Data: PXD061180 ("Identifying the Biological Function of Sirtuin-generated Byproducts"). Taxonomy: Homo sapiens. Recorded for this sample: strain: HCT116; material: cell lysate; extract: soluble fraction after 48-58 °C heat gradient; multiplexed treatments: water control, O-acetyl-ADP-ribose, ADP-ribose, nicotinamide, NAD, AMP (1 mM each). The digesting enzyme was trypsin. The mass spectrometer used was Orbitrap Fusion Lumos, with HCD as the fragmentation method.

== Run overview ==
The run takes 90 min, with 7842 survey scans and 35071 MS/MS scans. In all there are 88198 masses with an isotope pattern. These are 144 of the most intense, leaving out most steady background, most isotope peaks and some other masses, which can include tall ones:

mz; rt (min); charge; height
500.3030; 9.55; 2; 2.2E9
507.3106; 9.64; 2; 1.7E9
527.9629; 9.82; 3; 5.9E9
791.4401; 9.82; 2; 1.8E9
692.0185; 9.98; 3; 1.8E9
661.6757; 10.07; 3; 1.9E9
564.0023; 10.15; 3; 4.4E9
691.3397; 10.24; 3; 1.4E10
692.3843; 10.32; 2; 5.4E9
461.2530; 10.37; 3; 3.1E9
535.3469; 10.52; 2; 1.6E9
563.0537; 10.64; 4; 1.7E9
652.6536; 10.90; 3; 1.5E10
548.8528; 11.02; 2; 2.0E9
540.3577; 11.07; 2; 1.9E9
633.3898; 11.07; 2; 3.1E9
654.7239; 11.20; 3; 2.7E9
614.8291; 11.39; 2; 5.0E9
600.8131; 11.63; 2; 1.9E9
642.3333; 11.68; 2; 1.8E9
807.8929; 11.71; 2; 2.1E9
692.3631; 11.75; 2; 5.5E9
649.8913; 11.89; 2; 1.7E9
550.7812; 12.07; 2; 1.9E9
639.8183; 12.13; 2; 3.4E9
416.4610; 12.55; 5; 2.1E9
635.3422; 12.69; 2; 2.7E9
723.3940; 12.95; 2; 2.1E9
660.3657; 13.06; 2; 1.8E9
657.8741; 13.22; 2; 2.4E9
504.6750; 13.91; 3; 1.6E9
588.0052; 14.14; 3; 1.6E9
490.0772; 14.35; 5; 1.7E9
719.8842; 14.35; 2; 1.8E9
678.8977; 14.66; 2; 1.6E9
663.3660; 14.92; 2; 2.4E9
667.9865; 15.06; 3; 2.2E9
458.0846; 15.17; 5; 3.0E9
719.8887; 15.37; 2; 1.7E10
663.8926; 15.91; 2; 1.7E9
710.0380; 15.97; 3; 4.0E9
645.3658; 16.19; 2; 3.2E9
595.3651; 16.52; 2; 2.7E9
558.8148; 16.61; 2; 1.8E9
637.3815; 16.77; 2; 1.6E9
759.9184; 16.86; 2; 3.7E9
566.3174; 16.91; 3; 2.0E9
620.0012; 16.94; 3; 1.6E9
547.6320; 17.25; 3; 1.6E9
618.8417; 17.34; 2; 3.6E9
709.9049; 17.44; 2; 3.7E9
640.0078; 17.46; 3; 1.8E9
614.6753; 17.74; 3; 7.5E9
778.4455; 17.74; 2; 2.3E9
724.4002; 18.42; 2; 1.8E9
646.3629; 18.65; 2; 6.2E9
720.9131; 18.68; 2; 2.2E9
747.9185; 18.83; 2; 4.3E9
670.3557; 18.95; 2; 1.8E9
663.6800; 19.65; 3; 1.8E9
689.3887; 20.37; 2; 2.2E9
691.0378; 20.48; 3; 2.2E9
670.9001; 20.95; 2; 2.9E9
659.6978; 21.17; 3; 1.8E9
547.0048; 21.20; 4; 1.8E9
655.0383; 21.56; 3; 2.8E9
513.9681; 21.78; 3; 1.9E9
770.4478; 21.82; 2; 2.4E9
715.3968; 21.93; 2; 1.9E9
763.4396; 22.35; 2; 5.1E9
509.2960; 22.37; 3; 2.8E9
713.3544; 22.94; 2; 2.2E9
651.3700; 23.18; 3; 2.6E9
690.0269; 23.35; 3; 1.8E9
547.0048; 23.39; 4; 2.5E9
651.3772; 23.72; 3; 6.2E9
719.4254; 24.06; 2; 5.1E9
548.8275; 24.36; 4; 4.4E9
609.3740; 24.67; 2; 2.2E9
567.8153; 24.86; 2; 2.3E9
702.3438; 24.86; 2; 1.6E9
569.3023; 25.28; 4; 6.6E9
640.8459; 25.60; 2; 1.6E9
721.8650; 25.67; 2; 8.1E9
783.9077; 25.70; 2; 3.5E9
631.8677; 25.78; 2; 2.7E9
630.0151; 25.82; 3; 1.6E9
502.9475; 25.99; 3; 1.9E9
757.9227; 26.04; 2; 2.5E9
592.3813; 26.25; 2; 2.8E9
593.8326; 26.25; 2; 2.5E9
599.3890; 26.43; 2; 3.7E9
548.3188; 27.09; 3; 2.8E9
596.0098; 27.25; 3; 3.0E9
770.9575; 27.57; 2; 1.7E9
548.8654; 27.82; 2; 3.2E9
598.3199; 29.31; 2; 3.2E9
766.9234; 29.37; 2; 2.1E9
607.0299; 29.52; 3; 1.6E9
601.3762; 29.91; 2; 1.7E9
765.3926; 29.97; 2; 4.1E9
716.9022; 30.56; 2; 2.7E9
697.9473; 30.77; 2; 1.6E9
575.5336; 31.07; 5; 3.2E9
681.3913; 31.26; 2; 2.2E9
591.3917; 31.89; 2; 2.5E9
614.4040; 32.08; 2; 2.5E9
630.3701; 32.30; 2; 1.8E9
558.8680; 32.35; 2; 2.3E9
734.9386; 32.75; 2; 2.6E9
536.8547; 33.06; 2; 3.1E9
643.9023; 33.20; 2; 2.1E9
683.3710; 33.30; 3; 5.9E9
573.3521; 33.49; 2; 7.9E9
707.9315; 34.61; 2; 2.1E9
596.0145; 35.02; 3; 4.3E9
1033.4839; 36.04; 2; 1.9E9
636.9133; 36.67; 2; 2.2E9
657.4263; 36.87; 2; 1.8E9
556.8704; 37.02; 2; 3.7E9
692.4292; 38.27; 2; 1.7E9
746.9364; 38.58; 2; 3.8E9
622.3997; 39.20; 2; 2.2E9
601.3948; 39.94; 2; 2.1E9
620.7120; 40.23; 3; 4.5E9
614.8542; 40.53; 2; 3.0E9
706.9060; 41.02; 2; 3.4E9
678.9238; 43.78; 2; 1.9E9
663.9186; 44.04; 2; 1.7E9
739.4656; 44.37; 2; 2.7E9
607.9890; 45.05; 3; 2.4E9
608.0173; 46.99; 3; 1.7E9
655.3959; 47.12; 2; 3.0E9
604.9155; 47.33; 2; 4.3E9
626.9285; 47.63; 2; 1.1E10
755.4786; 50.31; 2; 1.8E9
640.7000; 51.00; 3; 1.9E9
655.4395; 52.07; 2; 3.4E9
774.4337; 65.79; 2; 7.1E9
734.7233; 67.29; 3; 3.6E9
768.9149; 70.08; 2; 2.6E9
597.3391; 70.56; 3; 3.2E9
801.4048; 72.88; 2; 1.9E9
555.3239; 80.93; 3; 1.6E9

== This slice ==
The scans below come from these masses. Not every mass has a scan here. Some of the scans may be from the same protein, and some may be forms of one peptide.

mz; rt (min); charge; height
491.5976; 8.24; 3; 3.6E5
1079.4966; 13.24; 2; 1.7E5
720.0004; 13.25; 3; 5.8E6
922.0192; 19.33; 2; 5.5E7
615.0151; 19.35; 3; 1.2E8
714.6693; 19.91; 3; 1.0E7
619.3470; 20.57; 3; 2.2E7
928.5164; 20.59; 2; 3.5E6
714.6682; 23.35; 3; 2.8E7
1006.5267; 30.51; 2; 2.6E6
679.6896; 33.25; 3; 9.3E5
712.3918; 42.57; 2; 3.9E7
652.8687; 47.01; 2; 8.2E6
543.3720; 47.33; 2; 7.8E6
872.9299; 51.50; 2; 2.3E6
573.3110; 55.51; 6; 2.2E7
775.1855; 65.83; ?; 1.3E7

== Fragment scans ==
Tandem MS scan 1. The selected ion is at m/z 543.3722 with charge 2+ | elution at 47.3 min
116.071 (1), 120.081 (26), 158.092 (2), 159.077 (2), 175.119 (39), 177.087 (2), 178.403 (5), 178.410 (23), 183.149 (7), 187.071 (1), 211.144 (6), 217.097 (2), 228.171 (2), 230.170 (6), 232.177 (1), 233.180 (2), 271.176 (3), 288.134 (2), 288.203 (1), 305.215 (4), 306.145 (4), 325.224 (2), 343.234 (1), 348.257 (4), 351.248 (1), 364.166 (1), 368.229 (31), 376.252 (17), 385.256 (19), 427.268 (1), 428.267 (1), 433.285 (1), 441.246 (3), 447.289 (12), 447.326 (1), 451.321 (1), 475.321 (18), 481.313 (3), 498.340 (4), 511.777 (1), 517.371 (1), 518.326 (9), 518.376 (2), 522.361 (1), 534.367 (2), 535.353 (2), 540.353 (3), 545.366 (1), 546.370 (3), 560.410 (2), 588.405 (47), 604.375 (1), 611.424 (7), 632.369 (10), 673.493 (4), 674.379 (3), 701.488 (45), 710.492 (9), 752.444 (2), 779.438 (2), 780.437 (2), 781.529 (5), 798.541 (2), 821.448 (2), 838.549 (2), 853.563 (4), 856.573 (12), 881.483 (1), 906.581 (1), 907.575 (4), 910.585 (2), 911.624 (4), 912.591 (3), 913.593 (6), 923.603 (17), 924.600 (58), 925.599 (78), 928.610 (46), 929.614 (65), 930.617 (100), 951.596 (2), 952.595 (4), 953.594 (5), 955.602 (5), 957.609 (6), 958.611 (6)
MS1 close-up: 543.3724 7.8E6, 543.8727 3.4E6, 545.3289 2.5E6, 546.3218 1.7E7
Matched peaks: 175.119 -> y1 | 288.203 -> y2 | 385.256 -> y3 | 498.340 -> y4 | 611.424 -> y5 | 710.492 -> y6 | 376.252 -> b1 | 475.321 -> b2 | 588.405 -> b3 | 701.488 -> b4 | 798.541 -> b5 | 911.624 -> b6 | 158.092 -> y1-NH3 | 271.176 -> y2-NH3 | 368.229 -> y3-NH3 | 481.313 -> y4-NH3 | 348.257 -> a1 | 447.326 -> a2 | 560.410 -> a3 | 673.493 -> a4 | 534.367 -> p-H2O^2 | 305.215 -> whole tag
Potential peptides:
1. [TMTpro]-AVLIPIR: 0.99

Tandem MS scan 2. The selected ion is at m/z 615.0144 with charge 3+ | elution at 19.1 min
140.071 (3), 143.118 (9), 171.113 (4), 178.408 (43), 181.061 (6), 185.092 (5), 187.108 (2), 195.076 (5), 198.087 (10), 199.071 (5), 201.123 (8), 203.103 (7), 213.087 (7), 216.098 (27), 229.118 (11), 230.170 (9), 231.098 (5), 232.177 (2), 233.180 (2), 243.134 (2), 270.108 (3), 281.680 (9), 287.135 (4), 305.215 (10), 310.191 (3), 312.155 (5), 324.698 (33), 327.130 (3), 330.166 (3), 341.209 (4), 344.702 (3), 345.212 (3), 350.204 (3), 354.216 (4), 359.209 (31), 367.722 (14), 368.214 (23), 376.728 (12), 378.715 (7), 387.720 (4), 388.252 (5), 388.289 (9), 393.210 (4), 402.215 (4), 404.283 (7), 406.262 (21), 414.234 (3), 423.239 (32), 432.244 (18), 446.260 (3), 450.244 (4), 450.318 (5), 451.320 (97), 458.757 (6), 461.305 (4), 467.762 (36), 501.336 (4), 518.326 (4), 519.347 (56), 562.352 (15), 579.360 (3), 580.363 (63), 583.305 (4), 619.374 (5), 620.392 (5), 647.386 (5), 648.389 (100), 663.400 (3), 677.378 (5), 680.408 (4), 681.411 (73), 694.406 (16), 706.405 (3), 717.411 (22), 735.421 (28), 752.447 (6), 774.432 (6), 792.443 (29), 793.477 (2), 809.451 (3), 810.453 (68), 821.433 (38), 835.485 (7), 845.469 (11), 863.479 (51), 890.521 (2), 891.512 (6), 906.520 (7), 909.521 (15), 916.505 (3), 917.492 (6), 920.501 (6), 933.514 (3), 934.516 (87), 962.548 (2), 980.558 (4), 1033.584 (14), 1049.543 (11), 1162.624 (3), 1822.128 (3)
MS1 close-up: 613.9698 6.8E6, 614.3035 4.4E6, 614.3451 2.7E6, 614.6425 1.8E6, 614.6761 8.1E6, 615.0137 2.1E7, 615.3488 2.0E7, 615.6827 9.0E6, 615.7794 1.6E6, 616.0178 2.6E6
Matched peaks: 451.320 -> y1 | 580.363 -> y2 | 681.411 -> y3 | 341.209 -> y3^2 | 810.453 -> y4 | 909.521 -> y5 | 980.558 -> y6 | 406.262 -> b1 | 519.347 -> b2 | 648.389 -> b3 | 735.421 -> b4 | 863.479 -> b5 | 934.516 -> b6 | 1033.584 -> b7 | 1162.624 -> b8 | 562.352 -> y2-H2O | 281.680 -> y2-H2O^2 | 663.400 -> y3-H2O | 792.443 -> y4-H2O | 891.512 -> y5-H2O | 446.260 -> y5-H2O^2 | 962.548 -> y6-H2O | 501.336 -> b2-H2O | 717.411 -> b4-H2O | 845.469 -> b5-H2O | 916.505 -> b6-H2O | 917.492 -> b6-NH3 | 620.392 -> a3 | 835.485 -> a5 | 906.520 -> a6 | 143.118 -> internal AV-CO | 171.113 -> internal AV | 198.087 -> internal SQ-H2O | 201.123 -> internal VE-CO | 203.103 -> internal ET-CO | 213.087 -> internal ET-H2O | 216.098 -> internal SQ | 229.118 -> internal VE | 231.098 -> internal ET | 243.134 -> internal LE | 287.135 -> internal SQA | 312.155 -> internal LES-H2O | 330.166 -> internal LES | 305.215 -> whole tag
Potential peptides:
1. [TMTpro]-TLESQAVETEK[TMTpro]: 0.99

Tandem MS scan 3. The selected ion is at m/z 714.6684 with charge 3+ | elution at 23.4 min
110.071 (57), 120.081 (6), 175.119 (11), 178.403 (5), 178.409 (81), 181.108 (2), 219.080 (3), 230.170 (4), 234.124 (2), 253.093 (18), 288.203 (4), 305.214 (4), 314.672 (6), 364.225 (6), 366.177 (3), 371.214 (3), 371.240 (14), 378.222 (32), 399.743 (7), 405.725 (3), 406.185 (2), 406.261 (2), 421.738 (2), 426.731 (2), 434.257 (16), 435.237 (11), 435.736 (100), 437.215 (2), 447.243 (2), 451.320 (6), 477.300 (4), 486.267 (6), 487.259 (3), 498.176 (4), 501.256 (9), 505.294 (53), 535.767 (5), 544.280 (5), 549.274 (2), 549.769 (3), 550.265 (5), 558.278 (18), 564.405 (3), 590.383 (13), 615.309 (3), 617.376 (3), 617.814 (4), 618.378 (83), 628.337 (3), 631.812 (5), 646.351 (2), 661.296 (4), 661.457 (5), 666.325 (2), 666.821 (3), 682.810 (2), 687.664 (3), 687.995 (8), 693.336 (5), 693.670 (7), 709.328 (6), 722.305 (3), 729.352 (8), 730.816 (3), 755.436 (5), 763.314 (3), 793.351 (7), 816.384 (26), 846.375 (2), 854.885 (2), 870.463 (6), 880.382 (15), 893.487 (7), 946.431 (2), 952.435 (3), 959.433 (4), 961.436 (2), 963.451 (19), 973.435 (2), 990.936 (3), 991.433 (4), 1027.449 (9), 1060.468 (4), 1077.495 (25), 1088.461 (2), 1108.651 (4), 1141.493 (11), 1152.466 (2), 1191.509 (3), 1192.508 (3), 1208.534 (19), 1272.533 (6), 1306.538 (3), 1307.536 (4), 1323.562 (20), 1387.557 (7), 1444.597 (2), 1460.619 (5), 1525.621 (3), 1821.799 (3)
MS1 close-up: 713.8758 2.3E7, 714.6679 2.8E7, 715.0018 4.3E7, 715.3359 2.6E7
Matched peaks: 175.119 -> y1 | 288.203 -> y2 | 435.237 -> y3 | 550.265 -> y4 | 793.351 -> y6 | 880.382 -> y7 | 1027.449 -> y8 | 1141.493 -> y9 | 1272.533 -> y10 | 1387.557 -> y11 | 434.257 -> b1 | 505.294 -> b2 | 618.378 -> b3 | 755.436 -> b4 | 378.222 -> b4^2 | 870.463 -> b5 | 435.736 -> b5^2 | 501.256 -> b6^2 | 558.278 -> b7^2 | 631.812 -> b8^2 | 371.240 -> y3-CH4SO | 486.267 -> y4-CH4SO | 615.309 -> y5-CH4SO | 661.296 -> y5-H2O | 729.352 -> y6-CH4SO | 816.384 -> y7-CH4SO | 963.451 -> y8-CH4SO | 1077.495 -> y9-CH4SO | 1208.534 -> y10-CH4SO | 1323.562 -> y11-CH4SO | 1460.619 -> y12-CH4SO | 426.731 -> b5-H2O^2 | 549.274 -> b7-H2O^2 | 549.769 -> b7-NH3^2 | 666.325 -> b9-H2O^2 | 666.821 -> b9-NH3^2 | 406.261 -> a1 | 477.300 -> a2 | 590.383 -> a3 | 693.336 -> p-CH4SO^3 | 253.093 -> internal HD | 366.177 -> internal IHD | 437.215 -> internal AIHD | 498.176 -> internal HDMN | 110.071 -> H immonium | 120.081 -> F immonium | 305.214 -> whole tag | 693.670 -> p-CH4SO^3 iso1
Potential peptides:
1. [TMTpro]-EAIHDMNFSNEDM[Oxidation]IR: 0.99

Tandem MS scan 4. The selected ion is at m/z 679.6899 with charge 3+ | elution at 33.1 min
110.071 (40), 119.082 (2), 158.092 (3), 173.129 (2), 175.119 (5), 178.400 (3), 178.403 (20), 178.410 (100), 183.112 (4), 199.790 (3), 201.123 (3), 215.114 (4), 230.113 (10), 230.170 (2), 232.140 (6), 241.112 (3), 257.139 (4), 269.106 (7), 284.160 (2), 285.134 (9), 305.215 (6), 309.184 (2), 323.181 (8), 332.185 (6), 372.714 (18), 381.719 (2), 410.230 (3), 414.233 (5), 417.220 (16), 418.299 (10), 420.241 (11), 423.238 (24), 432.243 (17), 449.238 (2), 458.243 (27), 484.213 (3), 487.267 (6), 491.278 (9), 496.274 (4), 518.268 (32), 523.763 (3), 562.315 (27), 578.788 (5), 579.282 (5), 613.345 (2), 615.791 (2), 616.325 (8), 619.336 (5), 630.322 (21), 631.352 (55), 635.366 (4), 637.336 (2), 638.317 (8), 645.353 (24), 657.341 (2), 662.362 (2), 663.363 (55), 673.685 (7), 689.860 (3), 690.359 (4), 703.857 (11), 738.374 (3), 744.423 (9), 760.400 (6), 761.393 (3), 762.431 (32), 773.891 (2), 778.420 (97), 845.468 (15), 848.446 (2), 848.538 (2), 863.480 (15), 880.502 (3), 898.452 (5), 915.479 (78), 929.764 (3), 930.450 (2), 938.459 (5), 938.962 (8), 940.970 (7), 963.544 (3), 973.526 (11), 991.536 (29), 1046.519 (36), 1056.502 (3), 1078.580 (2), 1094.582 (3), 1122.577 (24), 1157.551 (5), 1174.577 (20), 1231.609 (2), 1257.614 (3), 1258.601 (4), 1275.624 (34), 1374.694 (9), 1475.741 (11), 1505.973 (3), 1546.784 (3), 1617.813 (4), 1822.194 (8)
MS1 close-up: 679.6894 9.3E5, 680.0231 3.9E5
Matched peaks: 175.119 -> y1 | 232.140 -> y2 | 417.220 -> y4 | 518.268 -> y5 | 631.352 -> y6 | 778.420 -> y7 | 915.479 -> y8 | 458.243 -> y8^2 | 1046.519 -> y9 | 523.763 -> y9^2 | 1174.577 -> y10 | 1275.624 -> y11 | 638.317 -> y11^2 | 1374.694 -> y12 | 1475.741 -> y13 | 738.374 -> y13^2 | 1546.784 -> y14 | 773.891 -> y14^2 | 1617.813 -> y15 | 420.241 -> b1 | 491.278 -> b2 | 562.315 -> b3 | 663.363 -> b4 | 762.431 -> b5 | 863.480 -> b6 | 991.536 -> b7 | 1122.577 -> b8 | 630.322 -> b9^2 | 703.857 -> b10^2 | 760.400 -> b11^2 | 158.092 -> y1-NH3 | 215.114 -> y2-NH3 | 613.345 -> y6-H2O | 761.393 -> y7-NH3 | 898.452 -> y8-NH3 | 449.238 -> y8-H2O^2 | 1157.551 -> y10-NH3 | 578.788 -> y10-H2O^2 | 579.282 -> y10-NH3^2 | 1257.614 -> y11-H2O | 1258.601 -> y11-NH3 | 645.353 -> b4-H2O | 744.423 -> b5-H2O | 845.468 -> b6-H2O | 973.526 -> b7-H2O | 635.366 -> a4 | 963.544 -> a7 | 1094.582 -> a8 | 673.685 -> p-H2O^3 | 173.129 -> internal TV-CO | 183.112 -> internal TV-H2O | 201.123 -> internal TV | 230.113 -> internal TQ | 241.112 -> internal MH-CO | 257.139 -> internal HF-CO | 269.106 -> internal MH | 285.134 -> internal HF | 110.071 -> H immonium | 305.215 -> whole tag
Potential peptides:
1. [TMTpro]-DAATVTQMHFLTGQGR: 0.99

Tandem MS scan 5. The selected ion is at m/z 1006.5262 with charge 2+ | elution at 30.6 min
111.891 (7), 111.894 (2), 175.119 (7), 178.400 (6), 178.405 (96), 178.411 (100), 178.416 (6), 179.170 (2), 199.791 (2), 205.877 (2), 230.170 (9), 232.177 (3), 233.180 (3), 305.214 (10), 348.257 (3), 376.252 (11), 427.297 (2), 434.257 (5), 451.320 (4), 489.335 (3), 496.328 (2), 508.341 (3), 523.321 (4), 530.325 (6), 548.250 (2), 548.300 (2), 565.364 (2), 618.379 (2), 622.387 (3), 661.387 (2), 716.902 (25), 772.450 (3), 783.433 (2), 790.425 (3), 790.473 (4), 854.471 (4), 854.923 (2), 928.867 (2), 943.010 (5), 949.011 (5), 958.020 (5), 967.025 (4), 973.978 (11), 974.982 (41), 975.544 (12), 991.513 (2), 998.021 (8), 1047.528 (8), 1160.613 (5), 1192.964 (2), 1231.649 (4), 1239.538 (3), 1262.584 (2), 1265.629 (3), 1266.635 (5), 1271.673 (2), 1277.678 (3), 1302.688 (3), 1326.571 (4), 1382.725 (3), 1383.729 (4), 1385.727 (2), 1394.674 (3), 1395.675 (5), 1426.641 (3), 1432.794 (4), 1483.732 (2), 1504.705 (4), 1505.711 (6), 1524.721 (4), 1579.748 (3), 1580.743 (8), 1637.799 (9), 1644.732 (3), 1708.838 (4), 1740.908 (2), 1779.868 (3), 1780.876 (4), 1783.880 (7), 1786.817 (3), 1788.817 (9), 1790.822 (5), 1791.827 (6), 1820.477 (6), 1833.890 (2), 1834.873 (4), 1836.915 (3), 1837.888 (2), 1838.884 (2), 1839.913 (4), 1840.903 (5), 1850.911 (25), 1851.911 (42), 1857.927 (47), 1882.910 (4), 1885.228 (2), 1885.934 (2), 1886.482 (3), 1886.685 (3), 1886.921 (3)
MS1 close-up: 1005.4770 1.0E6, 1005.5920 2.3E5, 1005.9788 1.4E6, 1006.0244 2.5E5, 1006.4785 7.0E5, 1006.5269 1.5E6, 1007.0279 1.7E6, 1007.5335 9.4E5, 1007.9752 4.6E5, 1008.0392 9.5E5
Matched peaks: 451.320 -> y1 | 508.341 -> y2 | 772.450 -> y4 | 1265.629 -> y8 | 1394.674 -> y9 | 376.252 -> b1 | 489.335 -> b2 | 618.379 -> b3 | 1504.705 -> b10 | 1047.528 -> y6-NH3 | 1505.711 -> y10-H2O | 348.257 -> a1 | 998.021 -> p-NH3^2 | 305.214 -> whole tag
Potential peptides:
1. [TMTpro]-ALEESNYELEGK[TMTpro] plus a sodium ion in place of a proton (+21.982 Da), site not determined: 0.40
2. other: 0.60

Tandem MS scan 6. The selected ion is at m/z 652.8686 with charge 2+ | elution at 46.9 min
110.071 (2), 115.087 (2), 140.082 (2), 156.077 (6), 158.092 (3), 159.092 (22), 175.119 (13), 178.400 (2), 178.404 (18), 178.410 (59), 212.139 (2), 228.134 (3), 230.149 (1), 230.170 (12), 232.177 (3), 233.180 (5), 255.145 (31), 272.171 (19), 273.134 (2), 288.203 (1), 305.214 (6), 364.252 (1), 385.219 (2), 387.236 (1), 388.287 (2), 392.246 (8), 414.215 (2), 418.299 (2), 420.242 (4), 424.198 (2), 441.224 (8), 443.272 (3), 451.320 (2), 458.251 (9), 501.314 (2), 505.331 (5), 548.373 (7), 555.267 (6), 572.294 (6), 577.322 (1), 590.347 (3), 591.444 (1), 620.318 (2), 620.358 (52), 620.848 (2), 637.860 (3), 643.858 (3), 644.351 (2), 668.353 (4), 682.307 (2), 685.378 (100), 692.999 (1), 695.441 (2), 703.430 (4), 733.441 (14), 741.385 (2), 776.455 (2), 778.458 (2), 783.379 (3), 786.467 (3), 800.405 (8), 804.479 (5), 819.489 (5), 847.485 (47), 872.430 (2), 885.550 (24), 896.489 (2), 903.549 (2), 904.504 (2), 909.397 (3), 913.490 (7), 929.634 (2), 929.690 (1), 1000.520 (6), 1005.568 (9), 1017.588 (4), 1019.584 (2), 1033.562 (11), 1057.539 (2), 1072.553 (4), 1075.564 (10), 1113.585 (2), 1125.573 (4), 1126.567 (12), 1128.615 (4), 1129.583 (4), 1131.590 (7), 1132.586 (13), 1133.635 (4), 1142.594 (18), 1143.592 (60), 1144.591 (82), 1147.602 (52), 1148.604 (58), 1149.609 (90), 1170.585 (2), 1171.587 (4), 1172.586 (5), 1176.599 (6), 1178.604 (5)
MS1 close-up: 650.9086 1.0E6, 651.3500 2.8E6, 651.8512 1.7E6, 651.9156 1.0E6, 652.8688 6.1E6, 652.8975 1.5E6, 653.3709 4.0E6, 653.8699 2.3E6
Matched peaks: 175.119 -> y1 | 272.171 -> y2 | 458.251 -> y3 | 572.294 -> y4 | 685.378 -> y5 | 800.405 -> y6 | 913.490 -> y7 | 392.246 -> b1 | 505.331 -> b2 | 620.358 -> b3 | 733.441 -> b4 | 847.485 -> b5 | 1033.562 -> b6 | 158.092 -> y1-NH3 | 255.145 -> y2-NH3 | 441.224 -> y3-NH3 | 555.267 -> y4-NH3 | 668.353 -> y5-NH3 | 783.379 -> y6-NH3 | 1113.585 -> b7-NH3 | 364.252 -> a1 | 819.489 -> a5 | 1005.568 -> a6 | 643.858 -> p-H2O^2 | 644.351 -> p-NH3^2 | 414.215 -> internal INW | 159.092 -> W immonium | 305.214 -> whole tag
Potential peptides:
1. [TMTpro]-SLDINWPR: 0.99

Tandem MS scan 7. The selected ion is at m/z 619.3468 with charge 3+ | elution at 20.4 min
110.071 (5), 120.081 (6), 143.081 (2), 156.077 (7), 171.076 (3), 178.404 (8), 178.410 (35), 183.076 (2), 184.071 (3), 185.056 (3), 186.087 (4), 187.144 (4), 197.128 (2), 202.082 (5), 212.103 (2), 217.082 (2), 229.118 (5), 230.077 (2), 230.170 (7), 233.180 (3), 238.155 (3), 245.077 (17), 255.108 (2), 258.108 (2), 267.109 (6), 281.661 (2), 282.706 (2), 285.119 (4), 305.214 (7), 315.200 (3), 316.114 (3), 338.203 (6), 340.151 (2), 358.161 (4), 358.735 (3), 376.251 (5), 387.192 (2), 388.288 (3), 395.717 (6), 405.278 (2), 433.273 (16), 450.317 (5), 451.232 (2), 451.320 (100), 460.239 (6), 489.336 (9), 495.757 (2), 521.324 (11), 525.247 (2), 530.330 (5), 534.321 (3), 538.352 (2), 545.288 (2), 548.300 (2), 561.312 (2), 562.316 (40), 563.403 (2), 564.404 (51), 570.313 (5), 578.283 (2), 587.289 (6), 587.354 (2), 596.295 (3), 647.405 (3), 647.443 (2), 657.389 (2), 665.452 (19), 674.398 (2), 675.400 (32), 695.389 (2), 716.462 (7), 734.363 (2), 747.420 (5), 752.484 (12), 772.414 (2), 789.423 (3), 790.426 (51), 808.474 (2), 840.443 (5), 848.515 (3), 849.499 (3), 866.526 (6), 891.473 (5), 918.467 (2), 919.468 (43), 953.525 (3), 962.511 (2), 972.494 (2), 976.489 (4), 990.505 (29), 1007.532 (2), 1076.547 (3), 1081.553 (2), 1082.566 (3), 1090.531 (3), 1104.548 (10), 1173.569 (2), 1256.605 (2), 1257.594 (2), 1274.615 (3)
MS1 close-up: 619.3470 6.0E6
Matched peaks: 451.320 -> y1 | 564.404 -> y2 | 282.706 -> y2^2 | 665.452 -> y3 | 752.484 -> y4 | 866.526 -> y5 | 433.273 -> b1 | 562.316 -> b2 | 675.400 -> b3 | 790.426 -> b4 | 919.468 -> b5 | 990.505 -> b6 | 1104.548 -> b7 | 647.443 -> y3-H2O | 848.515 -> y5-H2O | 849.499 -> y5-NH3 | 545.288 -> b2-NH3 | 657.389 -> b3-H2O | 772.414 -> b4-H2O | 972.494 -> b6-H2O | 1173.569 -> b8-H2O | 1274.615 -> b9-H2O | 405.278 -> a1 | 534.321 -> a2 | 647.405 -> a3 | 891.473 -> a5 | 962.511 -> a6 | 1076.547 -> a7 | 184.071 -> internal NS-H2O | 186.087 -> internal AN | 202.082 -> internal NS | 217.082 -> internal DE-CO | 229.118 -> internal LD | 245.077 -> internal DE | 316.114 -> internal DEA | 340.151 -> internal ELD-H2O | 358.161 -> internal ELD | 305.214 -> whole tag
Potential peptides:
1. [TMTpro]-QELDEANSTIK[TMTpro]: 0.99

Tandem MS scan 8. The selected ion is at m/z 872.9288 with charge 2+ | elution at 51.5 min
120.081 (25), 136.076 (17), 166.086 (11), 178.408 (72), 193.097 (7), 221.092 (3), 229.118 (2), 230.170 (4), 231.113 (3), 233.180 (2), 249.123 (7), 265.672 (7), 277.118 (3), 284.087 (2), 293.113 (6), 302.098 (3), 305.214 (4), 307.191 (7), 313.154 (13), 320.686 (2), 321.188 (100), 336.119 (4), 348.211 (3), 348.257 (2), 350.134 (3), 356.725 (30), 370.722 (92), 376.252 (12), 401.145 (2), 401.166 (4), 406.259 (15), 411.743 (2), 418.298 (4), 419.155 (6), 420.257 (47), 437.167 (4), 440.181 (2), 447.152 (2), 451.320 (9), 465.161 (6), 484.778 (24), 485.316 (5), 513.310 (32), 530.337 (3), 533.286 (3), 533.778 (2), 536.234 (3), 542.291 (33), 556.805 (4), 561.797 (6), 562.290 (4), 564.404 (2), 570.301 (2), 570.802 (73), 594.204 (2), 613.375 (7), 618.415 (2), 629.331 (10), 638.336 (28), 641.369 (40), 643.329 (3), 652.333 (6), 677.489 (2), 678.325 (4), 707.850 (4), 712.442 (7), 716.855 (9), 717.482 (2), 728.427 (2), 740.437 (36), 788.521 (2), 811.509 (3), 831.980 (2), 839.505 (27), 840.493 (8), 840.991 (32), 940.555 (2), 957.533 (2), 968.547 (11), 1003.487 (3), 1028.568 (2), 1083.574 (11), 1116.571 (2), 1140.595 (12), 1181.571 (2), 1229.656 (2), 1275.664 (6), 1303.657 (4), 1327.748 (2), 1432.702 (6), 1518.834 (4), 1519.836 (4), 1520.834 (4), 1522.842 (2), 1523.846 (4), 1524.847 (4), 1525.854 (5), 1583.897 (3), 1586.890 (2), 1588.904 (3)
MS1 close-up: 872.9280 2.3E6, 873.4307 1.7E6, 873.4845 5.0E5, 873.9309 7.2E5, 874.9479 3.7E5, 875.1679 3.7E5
Matched peaks: 166.086 -> y1 | 313.154 -> y2 | 376.252 -> b1 | 513.310 -> b2 | 641.369 -> b3 | 740.437 -> b4 | 839.505 -> b5 | 968.547 -> b6 | 484.778 -> b6^2 | 1083.574 -> b7 | 542.291 -> b7^2 | 1140.595 -> b8 | 570.802 -> b8^2 | 1303.657 -> b9 | 652.333 -> b9^2 | 1432.702 -> b10 | 716.855 -> b10^2 | 533.286 -> b7-H2O^2 | 533.778 -> b7-NH3^2 | 561.797 -> b8-H2O^2 | 562.290 -> b8-NH3^2 | 643.329 -> b9-H2O^2 | 707.850 -> b10-H2O^2 | 348.257 -> a1 | 485.316 -> a2 | 613.375 -> a3 | 712.442 -> a4 | 811.509 -> a5 | 940.555 -> a6 | 1275.664 -> a9 | 193.097 -> internal GY-CO | 221.092 -> internal GY | 229.118 -> internal VE | 249.123 -> internal EF-CO | 277.118 -> internal EF | 284.087 -> internal EDG-H2O | 293.113 -> internal YE | 302.098 -> internal EDG | 336.119 -> internal DGY | 350.134 -> internal GYE | 401.166 -> internal VEDG | 440.181 -> internal YEF | 465.161 -> internal EDGY | 120.081 -> F immonium | 136.076 -> Y immonium | 305.214 -> whole tag
Potential peptides:
1. [TMTpro]-AHQVVEDGYEFF: 0.99

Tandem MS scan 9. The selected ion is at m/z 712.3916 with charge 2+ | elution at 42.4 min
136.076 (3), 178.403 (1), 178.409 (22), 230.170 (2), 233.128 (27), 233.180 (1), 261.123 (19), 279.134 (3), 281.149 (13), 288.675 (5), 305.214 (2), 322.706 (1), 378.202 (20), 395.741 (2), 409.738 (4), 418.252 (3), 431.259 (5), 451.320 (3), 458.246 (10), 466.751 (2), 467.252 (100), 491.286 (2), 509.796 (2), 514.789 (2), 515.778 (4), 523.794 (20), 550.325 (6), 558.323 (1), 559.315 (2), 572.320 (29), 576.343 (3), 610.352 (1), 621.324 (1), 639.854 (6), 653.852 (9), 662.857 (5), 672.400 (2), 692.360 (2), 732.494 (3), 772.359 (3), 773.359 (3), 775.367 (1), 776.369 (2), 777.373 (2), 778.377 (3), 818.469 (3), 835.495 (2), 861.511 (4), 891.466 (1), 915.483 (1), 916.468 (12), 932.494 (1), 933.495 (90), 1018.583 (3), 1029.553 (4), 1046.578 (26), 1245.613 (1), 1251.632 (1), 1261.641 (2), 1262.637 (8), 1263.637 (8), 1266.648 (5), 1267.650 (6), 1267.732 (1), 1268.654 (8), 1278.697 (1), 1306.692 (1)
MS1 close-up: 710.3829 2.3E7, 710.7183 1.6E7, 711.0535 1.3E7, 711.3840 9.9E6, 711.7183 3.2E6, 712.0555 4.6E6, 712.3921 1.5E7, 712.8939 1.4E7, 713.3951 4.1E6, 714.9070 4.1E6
Matched peaks: 281.149 -> y2 | 378.202 -> y3 | 491.286 -> y4 | 576.343 -> b2 | 818.469 -> b4 | 409.738 -> b4^2 | 933.495 -> b5 | 467.252 -> b5^2 | 1046.578 -> b6 | 523.794 -> b6^2 | 572.320 -> b7^2 | 1306.692 -> b8 | 653.852 -> b8^2 | 559.315 -> b2-NH3 | 672.400 -> b3-NH3 | 915.483 -> b5-H2O | 916.468 -> b5-NH3 | 458.246 -> b5-H2O^2 | 1029.553 -> b6-NH3 | 514.789 -> b6-H2O^2 | 1018.583 -> a6 | 1278.697 -> a8 | 233.128 -> internal PY-CO | 261.123 -> internal PY | 136.076 -> Y immonium | 305.214 -> whole tag
Potential peptides:
1. [TMTpro]-RDIEDIPYV: 0.99

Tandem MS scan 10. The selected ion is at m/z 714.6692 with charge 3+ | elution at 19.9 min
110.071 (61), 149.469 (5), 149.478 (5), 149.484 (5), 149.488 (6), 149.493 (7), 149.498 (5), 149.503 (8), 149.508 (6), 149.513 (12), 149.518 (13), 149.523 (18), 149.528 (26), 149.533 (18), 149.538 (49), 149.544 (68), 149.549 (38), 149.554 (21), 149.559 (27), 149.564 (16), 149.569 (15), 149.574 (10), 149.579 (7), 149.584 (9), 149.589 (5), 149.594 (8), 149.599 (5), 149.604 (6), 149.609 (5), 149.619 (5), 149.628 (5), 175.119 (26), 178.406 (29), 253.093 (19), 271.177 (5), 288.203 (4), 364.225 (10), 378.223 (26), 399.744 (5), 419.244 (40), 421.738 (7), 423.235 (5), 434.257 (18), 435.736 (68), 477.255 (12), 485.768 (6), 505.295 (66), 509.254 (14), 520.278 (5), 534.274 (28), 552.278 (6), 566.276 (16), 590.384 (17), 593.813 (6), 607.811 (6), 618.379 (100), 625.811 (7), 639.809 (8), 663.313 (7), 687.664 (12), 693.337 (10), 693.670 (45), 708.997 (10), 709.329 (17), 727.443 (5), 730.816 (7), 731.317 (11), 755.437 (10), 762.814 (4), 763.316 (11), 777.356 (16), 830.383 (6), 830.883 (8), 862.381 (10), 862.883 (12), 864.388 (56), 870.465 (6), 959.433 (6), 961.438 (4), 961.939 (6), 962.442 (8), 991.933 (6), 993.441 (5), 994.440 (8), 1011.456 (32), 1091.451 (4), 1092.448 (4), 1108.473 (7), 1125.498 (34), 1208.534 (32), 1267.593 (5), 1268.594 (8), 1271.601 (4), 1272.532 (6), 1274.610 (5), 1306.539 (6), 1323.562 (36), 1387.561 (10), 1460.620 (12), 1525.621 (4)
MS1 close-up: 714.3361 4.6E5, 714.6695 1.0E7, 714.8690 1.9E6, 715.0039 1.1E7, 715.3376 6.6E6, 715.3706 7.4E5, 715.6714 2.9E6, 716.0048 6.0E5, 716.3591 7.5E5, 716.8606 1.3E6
The same precursor as scan 3, but 3 min earlier. A modification may sit on another residue here, which would move the fragments between the two sites. Shared peaks include that scan's b4, b4^2, b5, b5^2, y1, y2, y10 and y11.
Matched peaks: 175.119 -> y1 | 288.203 -> y2 | 419.244 -> y3 | 534.274 -> y4 | 663.313 -> y5 | 777.356 -> y6 | 864.388 -> y7 | 1011.456 -> y8 | 1125.498 -> y9 | 1272.532 -> y10 | 1387.561 -> y11 | 762.814 -> y12^2 | 434.257 -> b1 | 505.295 -> b2 | 618.379 -> b3 | 755.437 -> b4 | 378.223 -> b4^2 | 870.465 -> b5 | 435.736 -> b5^2 | 509.254 -> b6^2 | 566.276 -> b7^2 | 639.809 -> b8^2 | 862.381 -> b12^2 | 271.177 -> y2-NH3 | 993.441 -> y8-H2O | 1108.473 -> y9-NH3 | 1208.534 -> y10-CH4SO | 1323.562 -> y11-CH4SO | 1460.620 -> y12-CH4SO | 730.816 -> y12-CH4SO^2 | 590.384 -> a3 | 727.443 -> a4 | 693.337 -> p-CH4SO^3 | 708.997 -> p-NH3^3 | 253.093 -> internal HD | 110.071 -> H immonium | 709.329 -> p-NH3^3 iso1 | 731.317 -> y12-CH4SO^2 iso1 | 862.883 -> b12^2 iso1
Potential peptides:
1. [TMTpro]-EAIHDM[Oxidation]NFSNEDMIR: 0.99

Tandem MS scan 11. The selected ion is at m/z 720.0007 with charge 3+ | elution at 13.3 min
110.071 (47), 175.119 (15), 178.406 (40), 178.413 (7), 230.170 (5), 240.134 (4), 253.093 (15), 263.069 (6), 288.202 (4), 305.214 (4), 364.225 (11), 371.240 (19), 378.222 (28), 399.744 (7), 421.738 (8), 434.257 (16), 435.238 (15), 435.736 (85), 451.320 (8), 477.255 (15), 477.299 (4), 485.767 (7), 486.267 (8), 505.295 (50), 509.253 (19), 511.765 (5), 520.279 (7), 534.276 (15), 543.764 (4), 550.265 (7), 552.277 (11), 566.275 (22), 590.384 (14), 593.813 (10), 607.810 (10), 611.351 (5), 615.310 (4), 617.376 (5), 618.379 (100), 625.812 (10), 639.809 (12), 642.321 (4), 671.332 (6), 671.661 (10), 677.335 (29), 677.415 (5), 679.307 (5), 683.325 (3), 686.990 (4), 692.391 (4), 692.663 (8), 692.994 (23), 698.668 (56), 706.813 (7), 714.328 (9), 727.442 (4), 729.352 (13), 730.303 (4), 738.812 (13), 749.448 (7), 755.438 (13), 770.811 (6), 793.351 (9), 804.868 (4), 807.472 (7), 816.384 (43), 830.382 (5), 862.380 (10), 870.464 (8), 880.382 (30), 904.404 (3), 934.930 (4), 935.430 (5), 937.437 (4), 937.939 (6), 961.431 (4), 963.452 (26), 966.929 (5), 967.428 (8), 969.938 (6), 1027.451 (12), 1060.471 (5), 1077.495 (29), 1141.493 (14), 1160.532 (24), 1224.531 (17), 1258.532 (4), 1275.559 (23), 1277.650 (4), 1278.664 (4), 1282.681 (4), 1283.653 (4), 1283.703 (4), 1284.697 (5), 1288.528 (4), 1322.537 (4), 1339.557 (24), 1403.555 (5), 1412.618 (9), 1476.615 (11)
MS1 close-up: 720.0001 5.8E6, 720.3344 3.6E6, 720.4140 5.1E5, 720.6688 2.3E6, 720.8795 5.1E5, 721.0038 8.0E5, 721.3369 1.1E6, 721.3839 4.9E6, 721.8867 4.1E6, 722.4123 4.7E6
Relative to scan 10, this peptide measures about 15.99 Da heavier. Shared peaks include scan 10's b5, b5^2, b6^2, b7^2, b8^2, b12^2, y1 and y2. Shifted by that mass: scan 10's y3 to 435.238, y4 to 550.265, y5 to 679.307, y6 to 793.351, y7 to 880.382.
Matched peaks: 175.119 -> y1 | 288.202 -> y2 | 435.238 -> y3 | 550.265 -> y4 | 679.307 -> y5 | 793.351 -> y6 | 880.382 -> y7 | 1027.451 -> y8 | 1141.493 -> y9 | 1288.528 -> y10 | 1403.555 -> y11 | 770.811 -> y12^2 | 434.257 -> b1 | 505.295 -> b2 | 618.379 -> b3 | 755.438 -> b4 | 378.222 -> b4^2 | 870.464 -> b5 | 435.736 -> b5^2 | 509.253 -> b6^2 | 566.275 -> b7^2 | 639.809 -> b8^2 | 683.325 -> b9^2 | 804.868 -> b11^2 | 862.380 -> b12^2 | 371.240 -> y3-CH4SO | 486.267 -> y4-CH4SO | 615.310 -> y5-CH4SO | 729.352 -> y6-CH4SO | 816.384 -> y7-CH4SO | 963.452 -> y8-CH4SO | 1077.495 -> y9-CH4SO | 1224.531 -> y10-CH4SO | 1339.557 -> y11-CH4SO | 1476.615 -> y12-CH4SO | 738.812 -> y12-CH4SO^2 | 477.299 -> a2 | 590.384 -> a3 | 727.442 -> a4 | 698.668 -> p-CH4SO^3 | 714.328 -> p-NH3^3 | 253.093 -> internal HD | 263.069 -> internal DM[Oxidation] | 110.071 -> H immonium | 305.214 -> whole tag
Potential peptides:
1. [TMTpro]-EAIHDM[Oxidation]NFSNEDM[Oxidation]IR: 0.99

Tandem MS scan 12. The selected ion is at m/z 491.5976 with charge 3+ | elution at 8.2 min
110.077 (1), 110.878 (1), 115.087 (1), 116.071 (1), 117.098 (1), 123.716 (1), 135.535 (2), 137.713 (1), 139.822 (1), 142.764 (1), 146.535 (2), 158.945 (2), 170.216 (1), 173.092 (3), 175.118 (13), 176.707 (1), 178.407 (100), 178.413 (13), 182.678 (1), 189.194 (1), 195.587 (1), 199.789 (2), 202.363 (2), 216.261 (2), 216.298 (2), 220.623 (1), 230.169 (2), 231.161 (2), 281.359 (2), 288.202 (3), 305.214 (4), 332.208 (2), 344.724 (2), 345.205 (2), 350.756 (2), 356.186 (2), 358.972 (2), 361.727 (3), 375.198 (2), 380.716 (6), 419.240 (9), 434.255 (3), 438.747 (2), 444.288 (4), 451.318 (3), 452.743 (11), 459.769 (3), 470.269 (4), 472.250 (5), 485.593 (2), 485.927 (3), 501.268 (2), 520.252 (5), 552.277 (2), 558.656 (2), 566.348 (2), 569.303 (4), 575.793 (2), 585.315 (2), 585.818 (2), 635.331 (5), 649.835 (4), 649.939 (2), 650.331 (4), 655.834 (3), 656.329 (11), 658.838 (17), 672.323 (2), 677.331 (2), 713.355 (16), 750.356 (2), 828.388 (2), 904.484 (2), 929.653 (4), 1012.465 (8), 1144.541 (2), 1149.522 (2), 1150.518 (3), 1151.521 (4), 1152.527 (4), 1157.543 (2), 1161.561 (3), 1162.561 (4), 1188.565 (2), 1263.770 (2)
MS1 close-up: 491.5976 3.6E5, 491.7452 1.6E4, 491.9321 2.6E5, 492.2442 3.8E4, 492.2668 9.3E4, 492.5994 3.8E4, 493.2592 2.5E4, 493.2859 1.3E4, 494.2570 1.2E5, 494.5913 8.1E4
Matched peaks: 175.118 -> y1 | 375.198 -> y3 | 472.250 -> y4 | 569.303 -> y5 | 713.355 -> y7 | 828.388 -> y8 | 1012.465 -> y10 | 231.161 -> b1^2 | 380.716 -> b4^2 | 904.484 -> b6 | 452.743 -> b6^2 | 501.268 -> b7^2 | 585.315 -> b9^2 | 649.835 -> b10^2 | 552.277 -> y5-NH3 | 485.593 -> p-H2O^3 | 305.214 -> whole tag | 485.927 -> p-H2O^3 iso1 | 585.818 -> b9^2 iso1
Potential peptides:
1. [TMTpro]-RPSDSGPPAER: 0.99

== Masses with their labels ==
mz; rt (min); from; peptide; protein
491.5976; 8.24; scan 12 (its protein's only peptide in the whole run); [TMTpro]-RPSDSGPPAER; RTKN (rests on one peptide)
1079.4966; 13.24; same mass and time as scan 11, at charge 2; [TMTpro]-EAIHDM[Oxidation]NFSNEDM[Oxidation]IR; TCEAL4 (or a close relative)
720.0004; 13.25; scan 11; [TMTpro]-EAIHDM[Oxidation]NFSNEDM[Oxidation]IR; TCEAL4 (or a close relative)
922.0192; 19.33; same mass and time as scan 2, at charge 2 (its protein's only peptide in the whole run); [TMTpro]-TLESQAVETEK[TMTpro]; NLE1 (rests on one peptide)
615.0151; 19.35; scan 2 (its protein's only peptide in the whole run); [TMTpro]-TLESQAVETEK[TMTpro]; NLE1 (rests on one peptide)
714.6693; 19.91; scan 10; [TMTpro]-EAIHDM[Oxidation]NFSNEDMIR; TCEAL4 (or a close relative)
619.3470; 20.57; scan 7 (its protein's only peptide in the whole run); [TMTpro]-QELDEANSTIK[TMTpro]; UNK (rests on one peptide)
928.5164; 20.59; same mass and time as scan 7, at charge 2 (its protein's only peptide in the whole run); [TMTpro]-QELDEANSTIK[TMTpro]; UNK (rests on one peptide)
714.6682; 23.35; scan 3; [TMTpro]-EAIHDMNFSNEDM[Oxidation]IR; TCEAL4 (or a close relative)
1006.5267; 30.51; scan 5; [TMTpro]-ALEESNYELEGK[TMTpro] and a sodium ion in place of a proton (+21.982 Da), position not fixed by the fragments (only a guess); KRT10 (or a close relative), a contaminant, if the peptide is right
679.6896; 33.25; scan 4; [TMTpro]-DAATVTQMHFLTGQGR; LLGL1
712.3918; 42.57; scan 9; [TMTpro]-RDIEDIPYV; TCEAL4
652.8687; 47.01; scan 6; [TMTpro]-SLDINWPR; LLGL1
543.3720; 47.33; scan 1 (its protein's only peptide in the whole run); [TMTpro]-AVLIPIR; FAM98C (rests on one peptide)
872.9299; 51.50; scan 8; [TMTpro]-AHQVVEDGYEFF; PPP1CB (or a close relative)
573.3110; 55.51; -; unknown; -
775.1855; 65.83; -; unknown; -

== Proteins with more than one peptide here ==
- Scans 3, 9, 10 and 11: 2 peptides of Transcription elongation factor A protein-like 4 (TCEAL4, Q96EI5). These scans cover residues 143-157 and 207-215 of its 215 residues. 1 of the peptides could also come from a close relative.
- Scans 4 and 6: 2 peptides of Lethal(2) giant larvae protein homolog 1 (LLGL1, Q15334). These scans cover residues 74-89 and 948-955 of its 1064 residues.